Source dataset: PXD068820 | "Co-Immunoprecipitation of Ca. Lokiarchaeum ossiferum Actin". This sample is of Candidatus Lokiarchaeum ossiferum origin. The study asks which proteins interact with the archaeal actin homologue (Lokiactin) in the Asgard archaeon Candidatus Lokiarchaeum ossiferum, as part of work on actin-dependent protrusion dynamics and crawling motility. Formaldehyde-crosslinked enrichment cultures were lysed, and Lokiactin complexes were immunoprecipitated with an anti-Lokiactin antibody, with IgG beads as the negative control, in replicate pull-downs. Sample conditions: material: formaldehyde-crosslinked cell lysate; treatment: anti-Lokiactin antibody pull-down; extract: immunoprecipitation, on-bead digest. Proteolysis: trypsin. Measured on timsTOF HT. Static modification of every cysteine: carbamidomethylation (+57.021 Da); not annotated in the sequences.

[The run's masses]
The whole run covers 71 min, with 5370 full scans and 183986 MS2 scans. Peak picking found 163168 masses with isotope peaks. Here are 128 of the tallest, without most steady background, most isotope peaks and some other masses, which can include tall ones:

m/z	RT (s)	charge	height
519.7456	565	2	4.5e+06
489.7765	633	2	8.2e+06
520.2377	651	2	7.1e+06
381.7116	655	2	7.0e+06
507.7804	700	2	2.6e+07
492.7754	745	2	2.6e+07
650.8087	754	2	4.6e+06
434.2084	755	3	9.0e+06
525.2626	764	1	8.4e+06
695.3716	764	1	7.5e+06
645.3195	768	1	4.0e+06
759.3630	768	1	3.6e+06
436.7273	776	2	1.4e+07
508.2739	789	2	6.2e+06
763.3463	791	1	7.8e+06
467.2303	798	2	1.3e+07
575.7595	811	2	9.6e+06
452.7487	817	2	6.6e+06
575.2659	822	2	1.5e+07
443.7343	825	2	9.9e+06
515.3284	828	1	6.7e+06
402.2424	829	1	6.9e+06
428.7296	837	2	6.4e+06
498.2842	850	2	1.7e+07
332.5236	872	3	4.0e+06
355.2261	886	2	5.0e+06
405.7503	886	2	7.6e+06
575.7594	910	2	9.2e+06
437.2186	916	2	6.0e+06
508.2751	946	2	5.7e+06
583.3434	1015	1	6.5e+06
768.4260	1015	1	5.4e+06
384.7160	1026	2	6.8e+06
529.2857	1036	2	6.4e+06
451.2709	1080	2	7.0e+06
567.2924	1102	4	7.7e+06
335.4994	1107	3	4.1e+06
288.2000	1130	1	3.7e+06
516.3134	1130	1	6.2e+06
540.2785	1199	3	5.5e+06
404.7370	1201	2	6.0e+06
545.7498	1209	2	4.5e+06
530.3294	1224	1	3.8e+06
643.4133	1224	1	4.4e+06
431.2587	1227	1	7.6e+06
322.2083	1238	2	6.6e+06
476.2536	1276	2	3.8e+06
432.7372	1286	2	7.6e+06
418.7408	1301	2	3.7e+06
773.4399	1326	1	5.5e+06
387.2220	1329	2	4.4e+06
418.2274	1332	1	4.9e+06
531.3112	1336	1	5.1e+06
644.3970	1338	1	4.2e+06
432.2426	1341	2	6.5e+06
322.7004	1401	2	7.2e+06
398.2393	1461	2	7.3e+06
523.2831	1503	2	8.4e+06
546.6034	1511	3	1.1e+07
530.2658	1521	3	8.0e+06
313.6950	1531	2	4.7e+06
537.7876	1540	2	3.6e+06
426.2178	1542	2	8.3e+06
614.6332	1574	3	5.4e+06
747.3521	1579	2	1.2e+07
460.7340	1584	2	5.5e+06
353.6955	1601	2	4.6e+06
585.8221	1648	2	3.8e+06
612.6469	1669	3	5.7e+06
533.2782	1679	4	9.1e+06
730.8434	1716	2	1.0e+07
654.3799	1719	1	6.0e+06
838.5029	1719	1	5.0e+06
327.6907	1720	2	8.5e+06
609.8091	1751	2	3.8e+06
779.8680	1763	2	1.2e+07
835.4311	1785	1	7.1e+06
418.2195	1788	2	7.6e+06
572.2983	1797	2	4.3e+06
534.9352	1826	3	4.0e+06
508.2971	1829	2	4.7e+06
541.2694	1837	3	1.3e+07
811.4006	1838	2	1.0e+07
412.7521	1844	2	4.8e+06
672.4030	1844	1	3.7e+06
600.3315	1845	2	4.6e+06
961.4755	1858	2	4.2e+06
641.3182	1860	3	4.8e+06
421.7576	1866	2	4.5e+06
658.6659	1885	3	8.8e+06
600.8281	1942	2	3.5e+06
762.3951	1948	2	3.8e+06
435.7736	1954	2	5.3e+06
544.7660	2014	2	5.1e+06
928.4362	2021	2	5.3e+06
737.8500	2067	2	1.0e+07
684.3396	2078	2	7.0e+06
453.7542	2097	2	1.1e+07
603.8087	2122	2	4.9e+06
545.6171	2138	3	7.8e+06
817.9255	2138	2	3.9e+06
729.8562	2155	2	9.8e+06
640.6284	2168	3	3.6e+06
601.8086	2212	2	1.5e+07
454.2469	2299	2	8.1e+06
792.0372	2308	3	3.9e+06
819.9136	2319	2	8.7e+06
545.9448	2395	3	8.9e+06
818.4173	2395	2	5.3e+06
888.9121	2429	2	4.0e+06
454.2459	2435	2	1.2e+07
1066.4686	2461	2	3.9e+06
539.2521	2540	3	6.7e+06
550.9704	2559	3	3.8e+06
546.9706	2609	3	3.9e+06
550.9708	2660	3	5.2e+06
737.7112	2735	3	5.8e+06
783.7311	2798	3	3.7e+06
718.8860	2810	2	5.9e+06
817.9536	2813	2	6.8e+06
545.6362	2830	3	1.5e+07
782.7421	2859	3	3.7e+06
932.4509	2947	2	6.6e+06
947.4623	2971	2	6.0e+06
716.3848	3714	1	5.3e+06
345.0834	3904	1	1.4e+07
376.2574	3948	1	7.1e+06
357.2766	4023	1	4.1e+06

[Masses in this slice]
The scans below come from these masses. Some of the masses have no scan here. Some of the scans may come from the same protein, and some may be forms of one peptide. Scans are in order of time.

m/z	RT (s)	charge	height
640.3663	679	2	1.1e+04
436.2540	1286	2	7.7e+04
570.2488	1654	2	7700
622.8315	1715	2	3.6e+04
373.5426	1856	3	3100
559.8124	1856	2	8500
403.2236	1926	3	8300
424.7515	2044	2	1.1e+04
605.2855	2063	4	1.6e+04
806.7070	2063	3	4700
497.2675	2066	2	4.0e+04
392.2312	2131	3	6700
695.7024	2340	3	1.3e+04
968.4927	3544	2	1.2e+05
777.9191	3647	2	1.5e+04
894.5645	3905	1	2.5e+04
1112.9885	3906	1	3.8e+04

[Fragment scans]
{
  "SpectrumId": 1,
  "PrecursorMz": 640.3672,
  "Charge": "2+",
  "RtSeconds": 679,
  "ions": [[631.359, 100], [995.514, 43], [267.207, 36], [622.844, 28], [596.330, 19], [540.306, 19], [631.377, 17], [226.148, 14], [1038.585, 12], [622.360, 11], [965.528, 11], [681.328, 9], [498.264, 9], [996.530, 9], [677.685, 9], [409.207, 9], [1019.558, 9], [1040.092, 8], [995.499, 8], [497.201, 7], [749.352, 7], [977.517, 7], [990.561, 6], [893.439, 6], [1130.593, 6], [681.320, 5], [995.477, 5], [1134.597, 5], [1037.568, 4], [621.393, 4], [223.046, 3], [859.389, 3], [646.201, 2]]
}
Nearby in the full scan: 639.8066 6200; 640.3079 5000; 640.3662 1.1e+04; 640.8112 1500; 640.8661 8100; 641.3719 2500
Best hit: unassigned

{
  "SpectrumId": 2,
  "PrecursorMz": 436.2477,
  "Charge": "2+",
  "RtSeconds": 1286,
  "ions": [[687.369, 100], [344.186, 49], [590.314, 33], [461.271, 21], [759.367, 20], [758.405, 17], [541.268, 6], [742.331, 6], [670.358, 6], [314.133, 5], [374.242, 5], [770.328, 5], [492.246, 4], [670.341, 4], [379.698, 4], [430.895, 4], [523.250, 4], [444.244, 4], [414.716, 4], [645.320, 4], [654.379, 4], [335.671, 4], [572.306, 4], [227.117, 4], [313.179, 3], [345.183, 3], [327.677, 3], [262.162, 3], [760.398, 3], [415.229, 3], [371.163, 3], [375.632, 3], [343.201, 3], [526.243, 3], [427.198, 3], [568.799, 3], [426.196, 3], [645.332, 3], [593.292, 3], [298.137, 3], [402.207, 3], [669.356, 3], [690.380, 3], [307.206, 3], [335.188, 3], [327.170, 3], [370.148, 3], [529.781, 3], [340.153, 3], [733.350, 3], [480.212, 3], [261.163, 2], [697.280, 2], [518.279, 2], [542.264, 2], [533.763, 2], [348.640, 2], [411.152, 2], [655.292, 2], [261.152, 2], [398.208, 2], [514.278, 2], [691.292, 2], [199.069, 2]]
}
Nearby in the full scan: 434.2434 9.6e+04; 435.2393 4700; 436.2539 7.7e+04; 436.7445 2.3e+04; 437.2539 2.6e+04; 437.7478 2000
Best hit: LAPESINK
Reliability: 99%
Alternative assignments: none found
Source protein: Ribonuclease FAU-1 (NEF87_004668, A0ABY6HXX9)
Explained peaks: y2 = 261.152; internal-APE = 298.137; internal-PES = 314.133; y6-18(2+) = 335.188; y6-17(2+) = 335.671; y6(2+) = 344.186; y3 = 374.242; y4-17 = 444.244; y4 = 461.271; y5-18 = 572.306; y5 = 590.314; y6-18 = 669.356; y6-17 = 670.341; y6 = 687.369; y7 = 758.405

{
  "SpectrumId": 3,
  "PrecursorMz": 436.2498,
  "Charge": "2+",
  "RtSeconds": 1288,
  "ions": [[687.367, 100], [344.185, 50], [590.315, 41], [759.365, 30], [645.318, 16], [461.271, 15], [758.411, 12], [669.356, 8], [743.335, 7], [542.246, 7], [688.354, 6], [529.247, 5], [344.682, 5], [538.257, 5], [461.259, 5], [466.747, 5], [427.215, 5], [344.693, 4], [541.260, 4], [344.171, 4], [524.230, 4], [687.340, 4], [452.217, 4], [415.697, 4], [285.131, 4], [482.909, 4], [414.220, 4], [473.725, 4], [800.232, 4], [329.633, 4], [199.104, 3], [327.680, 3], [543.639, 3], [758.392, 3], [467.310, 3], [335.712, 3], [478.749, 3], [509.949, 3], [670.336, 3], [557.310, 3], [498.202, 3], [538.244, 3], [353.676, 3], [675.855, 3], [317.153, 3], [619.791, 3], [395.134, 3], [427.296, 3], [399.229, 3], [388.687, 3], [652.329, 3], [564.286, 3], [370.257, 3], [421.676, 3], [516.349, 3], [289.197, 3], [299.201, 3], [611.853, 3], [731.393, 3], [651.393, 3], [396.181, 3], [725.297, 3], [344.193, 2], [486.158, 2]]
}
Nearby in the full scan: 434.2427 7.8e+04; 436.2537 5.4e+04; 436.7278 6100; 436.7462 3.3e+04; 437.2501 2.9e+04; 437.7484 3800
Same precursor as scan 2 and at about the same time. The peaks in common include that scan's y4, y5, y6, y6(2+) and y7.
Best hit: LAPESINK
Reliability: 95%
Alternative assignments: none found
Source protein: Ribonuclease FAU-1 (NEF87_004668, A0ABY6HXX9)
Explained peaks: y6(2+) = 344.185; y4 = 461.271; internal-PESIN = 541.260; y5 = 590.315; y6-18 = 669.356; y6-17 = 670.336; y6 = 687.367; y7 = 758.411

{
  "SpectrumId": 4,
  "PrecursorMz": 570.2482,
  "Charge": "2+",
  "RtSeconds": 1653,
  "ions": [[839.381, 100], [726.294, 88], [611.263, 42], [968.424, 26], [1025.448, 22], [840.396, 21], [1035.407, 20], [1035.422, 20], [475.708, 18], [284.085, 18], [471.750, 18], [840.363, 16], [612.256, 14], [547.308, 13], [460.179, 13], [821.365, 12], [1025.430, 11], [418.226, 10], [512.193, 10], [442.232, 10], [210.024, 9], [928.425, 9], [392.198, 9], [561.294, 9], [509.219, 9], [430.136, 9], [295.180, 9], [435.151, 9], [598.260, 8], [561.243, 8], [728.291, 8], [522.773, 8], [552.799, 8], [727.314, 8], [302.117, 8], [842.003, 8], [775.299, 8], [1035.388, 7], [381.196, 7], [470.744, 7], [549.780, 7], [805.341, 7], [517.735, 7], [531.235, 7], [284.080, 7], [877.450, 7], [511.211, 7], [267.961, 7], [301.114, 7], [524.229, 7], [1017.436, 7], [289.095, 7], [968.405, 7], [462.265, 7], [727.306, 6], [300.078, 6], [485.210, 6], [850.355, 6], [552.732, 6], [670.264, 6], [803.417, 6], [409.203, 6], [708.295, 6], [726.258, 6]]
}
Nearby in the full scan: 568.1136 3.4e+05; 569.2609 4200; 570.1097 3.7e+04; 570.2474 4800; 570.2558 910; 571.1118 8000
Best hit: NGELDSDDFK
Reliability: 99%
Alternative assignments: none found
Source protein: Ribonuclease FAU-1 (NEF87_004668, A0ABY6HXX9)
Explained peaks: b3-17 = 284.085; b3 = 301.114; y3 = 409.203; y8-18(2+) = 475.708; b5-18 = 511.211; b5-17 = 512.193; y4 = 524.229; parent-18(2+) = 561.243; y5 = 611.263; y6-18 = 708.295; y6 = 726.294; y7-18 = 821.365; y7 = 839.381; y8 = 968.424; y9 = 1025.448

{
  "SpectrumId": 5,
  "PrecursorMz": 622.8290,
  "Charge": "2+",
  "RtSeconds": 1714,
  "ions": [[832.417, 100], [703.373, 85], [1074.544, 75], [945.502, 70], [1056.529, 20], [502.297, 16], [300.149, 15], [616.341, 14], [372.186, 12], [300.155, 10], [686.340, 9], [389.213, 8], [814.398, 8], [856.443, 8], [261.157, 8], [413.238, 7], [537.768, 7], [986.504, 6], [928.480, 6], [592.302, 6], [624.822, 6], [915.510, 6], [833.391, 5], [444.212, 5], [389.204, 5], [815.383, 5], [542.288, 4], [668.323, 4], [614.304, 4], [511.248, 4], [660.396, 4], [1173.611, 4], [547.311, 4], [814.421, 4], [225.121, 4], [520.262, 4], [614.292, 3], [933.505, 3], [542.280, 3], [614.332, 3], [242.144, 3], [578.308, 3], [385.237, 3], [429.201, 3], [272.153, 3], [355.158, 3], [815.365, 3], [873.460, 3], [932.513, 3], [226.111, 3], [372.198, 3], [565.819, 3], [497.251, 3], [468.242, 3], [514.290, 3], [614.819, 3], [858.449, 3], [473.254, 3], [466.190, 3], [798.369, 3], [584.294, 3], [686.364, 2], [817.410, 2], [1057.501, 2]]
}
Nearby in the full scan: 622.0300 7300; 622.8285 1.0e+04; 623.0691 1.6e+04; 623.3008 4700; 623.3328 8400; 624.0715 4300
Best hit: AVELESNLQNK
Reliability: 99%
Alternative assignments: none found
Source protein: Ribonuclease FAU-1 (NEF87_004668, A0ABY6HXX9)
Explained peaks: y2 = 261.157; b3 = 300.155; y3-17 = 372.186; y3 = 389.213; b4 = 413.238; internal-LESN = 444.212; y8(2+) = 473.254; y4 = 502.297; a5 = 514.290; y9(2+) = 537.768; b5 = 542.280; y10-18(2+) = 578.308; y5 = 616.341; y6-17 = 686.340; y6 = 703.373; y7-18 = 814.398; y7-17 = 815.383; y7 = 832.417; b8 = 856.443; y8-17 = 928.480; y8 = 945.502; y9-18 = 1056.529; y9-17 = 1057.501; y9 = 1074.544; y10 = 1173.611

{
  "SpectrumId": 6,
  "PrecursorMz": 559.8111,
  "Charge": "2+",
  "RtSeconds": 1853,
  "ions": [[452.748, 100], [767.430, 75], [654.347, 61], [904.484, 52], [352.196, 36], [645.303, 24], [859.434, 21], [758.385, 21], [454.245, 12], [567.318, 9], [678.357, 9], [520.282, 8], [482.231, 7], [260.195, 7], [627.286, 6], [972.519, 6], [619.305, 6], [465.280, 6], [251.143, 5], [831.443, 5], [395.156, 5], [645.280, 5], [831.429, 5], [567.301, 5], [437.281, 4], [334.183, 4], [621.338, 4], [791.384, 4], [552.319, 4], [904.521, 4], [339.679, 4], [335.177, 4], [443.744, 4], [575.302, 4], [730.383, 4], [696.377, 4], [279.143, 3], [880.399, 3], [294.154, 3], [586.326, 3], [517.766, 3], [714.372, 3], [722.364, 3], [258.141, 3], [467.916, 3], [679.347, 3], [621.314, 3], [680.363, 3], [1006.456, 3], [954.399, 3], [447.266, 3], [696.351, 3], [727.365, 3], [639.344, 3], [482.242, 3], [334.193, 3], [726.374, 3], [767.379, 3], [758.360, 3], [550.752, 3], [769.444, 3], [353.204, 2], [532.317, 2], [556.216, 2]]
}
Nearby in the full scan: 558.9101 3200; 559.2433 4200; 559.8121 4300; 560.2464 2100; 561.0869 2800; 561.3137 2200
Best hit: TIHLSSGYIK
Reliability: 99%
Alternative assignments: none found
Source protein: Ribonuclease FAU-1 (NEF87_004668, A0ABY6HXX9)
Explained peaks: y2 = 260.195; b3-18 = 334.183; b7-18(2+) = 339.679; b3 = 352.196; internal-SSGY = 395.156; y8-18(2+) = 443.744; b4-18 = 447.266; y8(2+) = 452.748; b4 = 465.280; b5 = 552.319; y5 = 567.318; b6-18 = 621.338; b6 = 639.344; y6 = 654.347; b7-18 = 678.357; b7 = 696.377; y7 = 767.430; b8 = 859.434; y8 = 904.484; b9 = 972.519

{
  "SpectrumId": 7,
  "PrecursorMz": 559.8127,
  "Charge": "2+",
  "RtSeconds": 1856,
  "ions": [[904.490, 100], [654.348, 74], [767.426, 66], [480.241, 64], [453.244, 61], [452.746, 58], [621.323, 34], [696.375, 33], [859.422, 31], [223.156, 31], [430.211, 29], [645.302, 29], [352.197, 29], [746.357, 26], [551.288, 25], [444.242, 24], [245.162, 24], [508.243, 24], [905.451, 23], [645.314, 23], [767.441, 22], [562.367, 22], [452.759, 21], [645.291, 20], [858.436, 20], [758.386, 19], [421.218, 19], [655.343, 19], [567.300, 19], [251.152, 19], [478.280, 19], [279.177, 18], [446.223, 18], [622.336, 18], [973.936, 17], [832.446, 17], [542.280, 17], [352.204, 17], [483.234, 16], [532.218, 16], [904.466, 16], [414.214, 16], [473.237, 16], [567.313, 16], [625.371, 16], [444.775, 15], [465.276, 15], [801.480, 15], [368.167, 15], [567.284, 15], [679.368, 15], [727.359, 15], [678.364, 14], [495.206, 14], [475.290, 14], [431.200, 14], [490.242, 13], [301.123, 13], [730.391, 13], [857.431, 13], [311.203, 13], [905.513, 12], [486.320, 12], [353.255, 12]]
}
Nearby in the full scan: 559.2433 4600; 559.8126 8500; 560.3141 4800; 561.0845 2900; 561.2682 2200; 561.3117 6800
Same precursor as scan 6 and at about the same time. Shared peaks include that scan's b4, b7, b8, y5, y6, y7, y8 and y8(2+).
Best hit: TIHLSSGYIK
Reliability: 99%
Alternative assignments: none found
Source protein: Ribonuclease FAU-1 (NEF87_004668, A0ABY6HXX9)
Explained peaks: b3 = 352.197; b8-18(2+) = 421.218; b8(2+) = 430.211; y8-17(2+) = 444.242; y8(2+) = 452.746; y8(2+) M+1 = 453.244; b4 = 465.276; y5 = 567.313; b6-18 = 621.323; y6 = 654.348; b7-18 = 678.364; b7 = 696.375; y7 = 767.426; b8 = 859.422; y8 = 904.490

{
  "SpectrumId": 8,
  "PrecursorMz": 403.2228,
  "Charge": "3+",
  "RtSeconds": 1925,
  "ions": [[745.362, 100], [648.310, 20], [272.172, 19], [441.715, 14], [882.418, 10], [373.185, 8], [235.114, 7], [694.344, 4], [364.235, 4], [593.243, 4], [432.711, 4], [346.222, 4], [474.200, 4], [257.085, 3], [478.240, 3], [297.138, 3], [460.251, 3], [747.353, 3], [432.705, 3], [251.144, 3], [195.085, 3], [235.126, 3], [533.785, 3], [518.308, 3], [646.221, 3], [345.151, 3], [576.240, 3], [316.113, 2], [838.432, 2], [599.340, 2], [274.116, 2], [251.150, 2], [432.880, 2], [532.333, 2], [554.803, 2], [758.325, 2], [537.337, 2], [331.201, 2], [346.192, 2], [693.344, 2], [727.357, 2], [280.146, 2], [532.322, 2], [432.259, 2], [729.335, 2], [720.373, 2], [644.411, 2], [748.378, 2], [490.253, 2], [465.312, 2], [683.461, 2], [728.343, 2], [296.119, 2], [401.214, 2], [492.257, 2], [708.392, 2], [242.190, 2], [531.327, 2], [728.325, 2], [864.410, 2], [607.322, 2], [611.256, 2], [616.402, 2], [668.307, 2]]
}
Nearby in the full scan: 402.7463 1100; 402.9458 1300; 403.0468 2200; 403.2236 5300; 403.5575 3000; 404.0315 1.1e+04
Best hit: not identified

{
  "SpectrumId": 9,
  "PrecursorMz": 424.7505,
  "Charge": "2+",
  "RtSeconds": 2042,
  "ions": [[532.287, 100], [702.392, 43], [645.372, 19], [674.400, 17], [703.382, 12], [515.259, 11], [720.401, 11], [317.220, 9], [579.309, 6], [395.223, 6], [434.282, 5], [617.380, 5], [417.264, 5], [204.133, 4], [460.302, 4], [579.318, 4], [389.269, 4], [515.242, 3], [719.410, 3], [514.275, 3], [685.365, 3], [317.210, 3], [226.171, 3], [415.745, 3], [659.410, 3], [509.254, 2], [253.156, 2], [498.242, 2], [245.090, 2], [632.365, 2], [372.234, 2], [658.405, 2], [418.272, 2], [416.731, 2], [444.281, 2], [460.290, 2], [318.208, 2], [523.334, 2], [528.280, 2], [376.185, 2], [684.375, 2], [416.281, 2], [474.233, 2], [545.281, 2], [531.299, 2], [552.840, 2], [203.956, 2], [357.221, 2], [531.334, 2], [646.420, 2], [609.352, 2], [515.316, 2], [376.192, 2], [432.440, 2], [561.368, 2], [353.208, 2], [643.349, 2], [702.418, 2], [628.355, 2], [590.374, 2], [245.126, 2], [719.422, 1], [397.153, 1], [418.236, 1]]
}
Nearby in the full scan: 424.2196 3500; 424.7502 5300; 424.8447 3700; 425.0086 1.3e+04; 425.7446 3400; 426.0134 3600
Best hit: RLFDLGK
Reliability: 90%
Alternative assignments: none found
Source protein: Ribonuclease FAU-1 (NEF87_004668, A0ABY6HXX9)
Explained peaks: y2 = 204.133; y3 = 317.220; internal-LFD = 376.185; a3 = 389.269; parent-18(2+) = 415.745; b3 = 417.264; b4-18 = 514.275; b4-17 = 515.259; b4 = 532.287; y5 = 579.309; a5 = 617.380; b5-17 = 628.355; b5 = 645.372; y6-18 = 674.400; b6-18 = 684.375; b6-17 = 685.365; b6 = 702.392

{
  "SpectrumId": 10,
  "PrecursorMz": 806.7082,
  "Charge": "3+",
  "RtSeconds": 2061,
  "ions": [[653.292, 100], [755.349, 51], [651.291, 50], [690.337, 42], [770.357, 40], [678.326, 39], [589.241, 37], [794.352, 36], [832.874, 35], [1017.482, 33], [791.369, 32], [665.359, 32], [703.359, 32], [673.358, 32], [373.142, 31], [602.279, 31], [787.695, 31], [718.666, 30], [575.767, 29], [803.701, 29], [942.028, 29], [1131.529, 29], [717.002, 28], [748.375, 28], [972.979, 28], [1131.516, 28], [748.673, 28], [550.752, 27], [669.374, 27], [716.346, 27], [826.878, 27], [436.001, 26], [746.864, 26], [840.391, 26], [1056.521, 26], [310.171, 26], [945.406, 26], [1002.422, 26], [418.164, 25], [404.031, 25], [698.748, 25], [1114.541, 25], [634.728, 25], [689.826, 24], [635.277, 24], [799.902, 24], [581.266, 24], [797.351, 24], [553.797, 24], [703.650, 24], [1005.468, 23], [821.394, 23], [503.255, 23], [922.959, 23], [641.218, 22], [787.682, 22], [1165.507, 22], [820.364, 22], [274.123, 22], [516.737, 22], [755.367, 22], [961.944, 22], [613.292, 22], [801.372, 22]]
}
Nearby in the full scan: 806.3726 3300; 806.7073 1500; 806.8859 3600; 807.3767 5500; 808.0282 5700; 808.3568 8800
Best hit: GVDSSQHDTIHQNFLHEYYK
Reliability: 90%
Alternative assignments: none found
Source protein: Ribonuclease FAU-1 (NEF87_004668, A0ABY6HXX9)
Explained peaks: y2 = 310.171; y4 = 602.279; b12(2+) = 653.292; y10(2+) = 689.826; y19(3+) = 787.695; b15(2+) = 840.391; y18(2+) = 1131.516

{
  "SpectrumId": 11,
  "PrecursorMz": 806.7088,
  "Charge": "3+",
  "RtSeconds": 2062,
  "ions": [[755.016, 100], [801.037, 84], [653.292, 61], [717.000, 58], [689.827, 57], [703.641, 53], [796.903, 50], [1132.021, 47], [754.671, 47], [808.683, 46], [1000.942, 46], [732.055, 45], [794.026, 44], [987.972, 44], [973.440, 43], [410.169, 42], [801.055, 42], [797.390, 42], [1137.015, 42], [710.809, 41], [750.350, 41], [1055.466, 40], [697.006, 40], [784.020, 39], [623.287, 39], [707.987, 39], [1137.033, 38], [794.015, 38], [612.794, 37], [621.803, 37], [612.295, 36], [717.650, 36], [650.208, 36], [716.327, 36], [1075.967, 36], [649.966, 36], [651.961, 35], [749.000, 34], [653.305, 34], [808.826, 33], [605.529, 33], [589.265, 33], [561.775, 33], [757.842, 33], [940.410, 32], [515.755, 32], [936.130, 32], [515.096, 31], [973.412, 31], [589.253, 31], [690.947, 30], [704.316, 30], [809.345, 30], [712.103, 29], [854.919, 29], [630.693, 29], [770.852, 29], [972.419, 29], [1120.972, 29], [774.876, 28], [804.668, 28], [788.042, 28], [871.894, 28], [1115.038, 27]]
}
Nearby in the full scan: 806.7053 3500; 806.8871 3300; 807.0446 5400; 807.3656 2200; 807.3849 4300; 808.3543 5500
Best hit: GVDSSQHDTIHQNFLHEYYK
Reliability: 90%
Alternative assignments: none found
Source protein: Ribonuclease FAU-1 (NEF87_004668, A0ABY6HXX9)
Explained peaks: b11(2+) = 589.265; y9-18(2+) = 612.295; y9-17(2+) = 612.794; b12(2+) = 653.292; y10(2+) = 689.827; y18(3+) = 754.671; y12(2+) = 796.903; parent-17(3+) = 801.037; b17(2+) = 973.440

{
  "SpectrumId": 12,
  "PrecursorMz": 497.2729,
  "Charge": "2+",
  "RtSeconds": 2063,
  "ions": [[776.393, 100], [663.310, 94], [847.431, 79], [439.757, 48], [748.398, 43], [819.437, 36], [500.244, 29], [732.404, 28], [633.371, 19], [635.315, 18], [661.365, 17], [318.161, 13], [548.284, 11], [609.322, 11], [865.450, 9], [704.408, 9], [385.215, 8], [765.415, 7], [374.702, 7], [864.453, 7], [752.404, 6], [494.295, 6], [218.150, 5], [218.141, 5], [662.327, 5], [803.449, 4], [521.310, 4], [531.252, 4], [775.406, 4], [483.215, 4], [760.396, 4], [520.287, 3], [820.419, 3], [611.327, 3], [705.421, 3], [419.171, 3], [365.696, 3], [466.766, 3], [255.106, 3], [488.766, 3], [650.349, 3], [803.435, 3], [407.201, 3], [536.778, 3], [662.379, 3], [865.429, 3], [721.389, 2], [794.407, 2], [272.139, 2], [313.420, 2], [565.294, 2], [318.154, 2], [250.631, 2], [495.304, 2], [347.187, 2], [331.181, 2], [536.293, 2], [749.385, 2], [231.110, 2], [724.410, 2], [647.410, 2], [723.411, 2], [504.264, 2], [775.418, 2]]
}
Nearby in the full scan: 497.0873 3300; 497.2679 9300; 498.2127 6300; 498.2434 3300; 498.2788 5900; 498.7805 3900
Best hit: DIRDYLAK
Reliability: 99%
Alternative assignments: none found
Source protein: Pyruvate synthase subunit PorB (NEF87_002288, A0ABY6HR71)
Explained peaks: y2 = 218.150; b4(2+) = 250.631; y6-17(2+) = 374.702; b3 = 385.215; y7(2+) = 439.757; b4-17 = 483.215; parent-17(2+) = 488.766; y4 = 494.295; b4 = 500.244; internal-IRDY = 548.284; y5 = 609.322; a5 = 635.315; b5 = 663.310; y6-17 = 748.398; y6 = 765.415; b6 = 776.393; a7 = 819.437; b7 = 847.431

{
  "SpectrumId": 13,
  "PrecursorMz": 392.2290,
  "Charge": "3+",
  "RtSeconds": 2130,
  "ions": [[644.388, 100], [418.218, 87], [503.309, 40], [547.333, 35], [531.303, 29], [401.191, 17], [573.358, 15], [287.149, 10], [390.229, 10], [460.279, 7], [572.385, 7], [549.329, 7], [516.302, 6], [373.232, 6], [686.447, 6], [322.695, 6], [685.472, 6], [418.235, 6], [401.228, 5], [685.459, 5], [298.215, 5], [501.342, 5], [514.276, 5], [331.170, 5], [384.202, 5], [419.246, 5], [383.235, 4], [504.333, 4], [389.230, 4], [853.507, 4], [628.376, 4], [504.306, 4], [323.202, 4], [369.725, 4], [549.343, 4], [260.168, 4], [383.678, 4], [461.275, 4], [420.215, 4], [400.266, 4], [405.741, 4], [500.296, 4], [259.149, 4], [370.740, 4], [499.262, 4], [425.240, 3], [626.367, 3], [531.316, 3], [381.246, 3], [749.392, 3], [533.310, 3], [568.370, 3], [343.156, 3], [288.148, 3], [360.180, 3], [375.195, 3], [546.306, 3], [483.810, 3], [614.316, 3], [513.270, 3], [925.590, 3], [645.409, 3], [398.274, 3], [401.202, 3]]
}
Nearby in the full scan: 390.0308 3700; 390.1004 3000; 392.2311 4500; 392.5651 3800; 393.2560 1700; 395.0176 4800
Best hit: RFNLPFRPK
Reliability: 95%
Alternative assignments: none found
Source protein: Ribonuclease FAU-1 (NEF87_004668, A0ABY6HXX9)
Explained peaks: b2-17 = 287.149; y5(2+) = 322.695; y3-17 = 383.235; y3 = 400.266; b3-17 = 401.191; internal-PFR = 401.228; b3 = 418.218; a4 = 503.309; b4-17 = 514.276; b4 = 531.303; y4 = 547.333; y5 = 644.388

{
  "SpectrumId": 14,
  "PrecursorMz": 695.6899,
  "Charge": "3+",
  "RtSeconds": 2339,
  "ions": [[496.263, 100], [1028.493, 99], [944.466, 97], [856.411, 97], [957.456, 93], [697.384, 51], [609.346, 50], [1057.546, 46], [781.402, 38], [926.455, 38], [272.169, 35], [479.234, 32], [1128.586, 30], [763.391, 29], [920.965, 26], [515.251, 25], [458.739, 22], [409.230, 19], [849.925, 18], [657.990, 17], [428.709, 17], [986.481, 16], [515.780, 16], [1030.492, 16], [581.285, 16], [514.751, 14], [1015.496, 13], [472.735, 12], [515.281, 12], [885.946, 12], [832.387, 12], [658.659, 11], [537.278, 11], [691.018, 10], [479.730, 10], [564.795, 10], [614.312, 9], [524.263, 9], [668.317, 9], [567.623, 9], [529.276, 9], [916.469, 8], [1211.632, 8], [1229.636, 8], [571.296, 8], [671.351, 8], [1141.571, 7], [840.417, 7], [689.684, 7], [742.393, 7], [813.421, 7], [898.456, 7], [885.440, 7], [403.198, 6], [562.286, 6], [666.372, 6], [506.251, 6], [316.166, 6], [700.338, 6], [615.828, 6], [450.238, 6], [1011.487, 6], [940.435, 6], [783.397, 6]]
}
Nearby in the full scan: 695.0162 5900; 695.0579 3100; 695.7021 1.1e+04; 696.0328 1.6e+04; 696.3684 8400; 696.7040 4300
Best hit: IMAAHGLSYIATCSISHPR
Reliability: 99%
Alternative assignments: none found
Source protein: Pyruvate synthase subunit PorB (NEF87_002288, A0ABY6HR71)
Explained peaks: y2 = 272.169; b3 = 316.166; y3 = 409.230; y7(2+) = 428.709; b9(2+) = 472.735; y8(2+) = 479.234; y4 = 496.263; b5-18 = 506.251; y9(2+) = 514.751; b5 = 524.263; b10(2+) = 529.276; y10-18(2+) = 562.286; b11(2+) = 564.795; y10(2+) = 571.296; b6 = 581.285; y5 = 609.346; y17(3+) = 614.312; y18(3+) = 657.990; parent-18(3+) = 689.684; b8-18 = 763.391; b8 = 781.402; y15(2+) = 849.925; y7 = 856.411; y16(2+) = 885.440; y16(2+) M+1 = 885.946; a9 = 916.469; y17(2+) = 920.965; b9-18 = 926.455; y8-17 = 940.435; b9 = 944.466; y8 = 957.456; y18(2+) = 986.481; y9 = 1028.493; b10 = 1057.546; b11 = 1128.586; y10 = 1141.571; b12-18 = 1211.632; b12 = 1229.636

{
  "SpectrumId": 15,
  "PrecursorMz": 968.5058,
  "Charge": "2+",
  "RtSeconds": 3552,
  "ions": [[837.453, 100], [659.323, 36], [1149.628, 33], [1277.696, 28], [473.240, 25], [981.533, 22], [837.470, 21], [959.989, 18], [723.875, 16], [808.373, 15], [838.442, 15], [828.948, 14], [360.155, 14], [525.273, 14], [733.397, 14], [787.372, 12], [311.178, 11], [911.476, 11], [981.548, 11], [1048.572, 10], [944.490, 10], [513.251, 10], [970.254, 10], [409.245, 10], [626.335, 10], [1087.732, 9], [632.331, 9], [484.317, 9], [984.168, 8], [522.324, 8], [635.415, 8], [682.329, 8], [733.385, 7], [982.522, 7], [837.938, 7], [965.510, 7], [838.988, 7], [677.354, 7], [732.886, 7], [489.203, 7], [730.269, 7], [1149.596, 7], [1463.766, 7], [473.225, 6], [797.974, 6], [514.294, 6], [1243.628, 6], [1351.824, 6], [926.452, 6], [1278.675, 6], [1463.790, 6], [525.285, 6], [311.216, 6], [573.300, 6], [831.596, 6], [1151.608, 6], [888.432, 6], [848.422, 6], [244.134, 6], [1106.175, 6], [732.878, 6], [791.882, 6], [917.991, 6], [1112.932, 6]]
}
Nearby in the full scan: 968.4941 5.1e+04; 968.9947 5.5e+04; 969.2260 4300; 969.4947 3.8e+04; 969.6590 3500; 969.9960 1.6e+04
Best hit: DFPLWQTNNANLIVYK
Reliability: 99%
Alternative assignments: none found
Source protein: Ribonuclease FAU-1 (NEF87_004668, A0ABY6HXX9)
Explained peaks: b3 = 360.155; y3 = 409.245; b4 = 473.240; y4 = 522.324; internal-PLWQ = 525.285; internal-PLWQT = 626.335; y5 = 635.415; b5 = 659.323; y12-17(2+) = 723.875; b6 = 787.372; y14-17(2+) = 828.948; y14(2+) = 837.453; b7 = 888.432; parent-17(2+) = 959.989; y9 = 1048.572; y10 = 1149.628; y11 = 1277.696; y12 = 1463.766

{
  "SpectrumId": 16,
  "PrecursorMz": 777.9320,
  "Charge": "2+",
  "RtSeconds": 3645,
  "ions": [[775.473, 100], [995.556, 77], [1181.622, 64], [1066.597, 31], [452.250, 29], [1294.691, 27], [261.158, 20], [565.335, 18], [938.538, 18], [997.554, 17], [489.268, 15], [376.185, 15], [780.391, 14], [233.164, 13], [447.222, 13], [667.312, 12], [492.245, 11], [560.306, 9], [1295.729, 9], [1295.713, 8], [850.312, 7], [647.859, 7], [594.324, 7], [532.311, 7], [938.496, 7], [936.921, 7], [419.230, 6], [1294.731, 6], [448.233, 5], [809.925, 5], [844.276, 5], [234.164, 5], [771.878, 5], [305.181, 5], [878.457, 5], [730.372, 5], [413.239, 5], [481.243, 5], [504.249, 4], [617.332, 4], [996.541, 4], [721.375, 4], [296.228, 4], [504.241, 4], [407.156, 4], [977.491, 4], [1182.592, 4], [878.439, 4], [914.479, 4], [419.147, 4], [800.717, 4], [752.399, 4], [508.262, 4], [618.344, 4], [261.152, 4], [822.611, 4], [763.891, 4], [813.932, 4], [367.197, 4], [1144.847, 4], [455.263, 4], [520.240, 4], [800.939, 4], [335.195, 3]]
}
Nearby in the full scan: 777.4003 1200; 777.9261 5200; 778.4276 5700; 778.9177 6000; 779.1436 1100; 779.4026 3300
Best hit: IFIDAGYPIIFASK
Reliability: 99%
Alternative assignments: none found
Source protein: Ribonuclease FAU-1 (NEF87_004668, A0ABY6HXX9)
Explained peaks: a2 = 233.164; b2 = 261.158; y3 = 305.181; internal-FID = 376.185; internal-DAGY = 407.156; internal-IFAS = 419.230; internal-FIDA = 447.222; y4 = 452.250; b4 = 489.268; a5 = 532.311; b5 = 560.306; y5 = 565.335; b6 = 617.332; y12(2+) = 647.859; a7 = 752.399; y7 = 775.473; b7 = 780.391; y8 = 938.538; y9 = 995.556; y10 = 1066.597; y11 = 1181.622; y12 = 1294.691

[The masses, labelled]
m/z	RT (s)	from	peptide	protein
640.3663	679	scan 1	unknown	-
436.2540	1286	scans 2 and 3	LAPESINK	Ribonuclease FAU-1 (A0ABY6HXX9)
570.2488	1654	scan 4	NGELDSDDFK	Ribonuclease FAU-1 (A0ABY6HXX9)
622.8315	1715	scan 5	AVELESNLQNK	Ribonuclease FAU-1 (A0ABY6HXX9)
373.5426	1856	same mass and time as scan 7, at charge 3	TIHLSSGYIK	Ribonuclease FAU-1 (A0ABY6HXX9)
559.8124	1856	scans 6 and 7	TIHLSSGYIK	Ribonuclease FAU-1 (A0ABY6HXX9)
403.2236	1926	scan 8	unknown	-
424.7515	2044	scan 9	RLFDLGK	Ribonuclease FAU-1 (A0ABY6HXX9)
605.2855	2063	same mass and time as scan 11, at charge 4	GVDSSQHDTIHQNFLHEYYK	Ribonuclease FAU-1 (A0ABY6HXX9)
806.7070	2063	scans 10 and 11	GVDSSQHDTIHQNFLHEYYK	Ribonuclease FAU-1 (A0ABY6HXX9)
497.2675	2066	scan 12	DIRDYLAK	Pyruvate synthase subunit PorB (A0ABY6HR71)
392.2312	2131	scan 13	RFNLPFRPK	Ribonuclease FAU-1 (A0ABY6HXX9)
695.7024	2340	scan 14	IMAAHGLSYIATCSISHPR	Pyruvate synthase subunit PorB (A0ABY6HR71)
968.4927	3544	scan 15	DFPLWQTNNANLIVYK	Ribonuclease FAU-1 (A0ABY6HXX9)
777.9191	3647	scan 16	IFIDAGYPIIFASK	Ribonuclease FAU-1 (A0ABY6HXX9)
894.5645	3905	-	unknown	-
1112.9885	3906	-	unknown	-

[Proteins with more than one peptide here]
- Scans 2, 3, 4, 5, 6, 7, 9, 10, 11, 13, 15 and 16: 9 peptides of Ribonuclease FAU-1 (NEF87_004668, A0ABY6HXX9). These scans cover residues 21-34, 39-47, 84-99, 126-143, 209-215, 359-378 and 398-418 of its 539 residues.
- Scans 12 and 14: 2 peptides of Pyruvate synthase subunit PorB (NEF87_002288, A0ABY6HR71). These scans cover residues 168-186 and 263-270 of its 307 residues.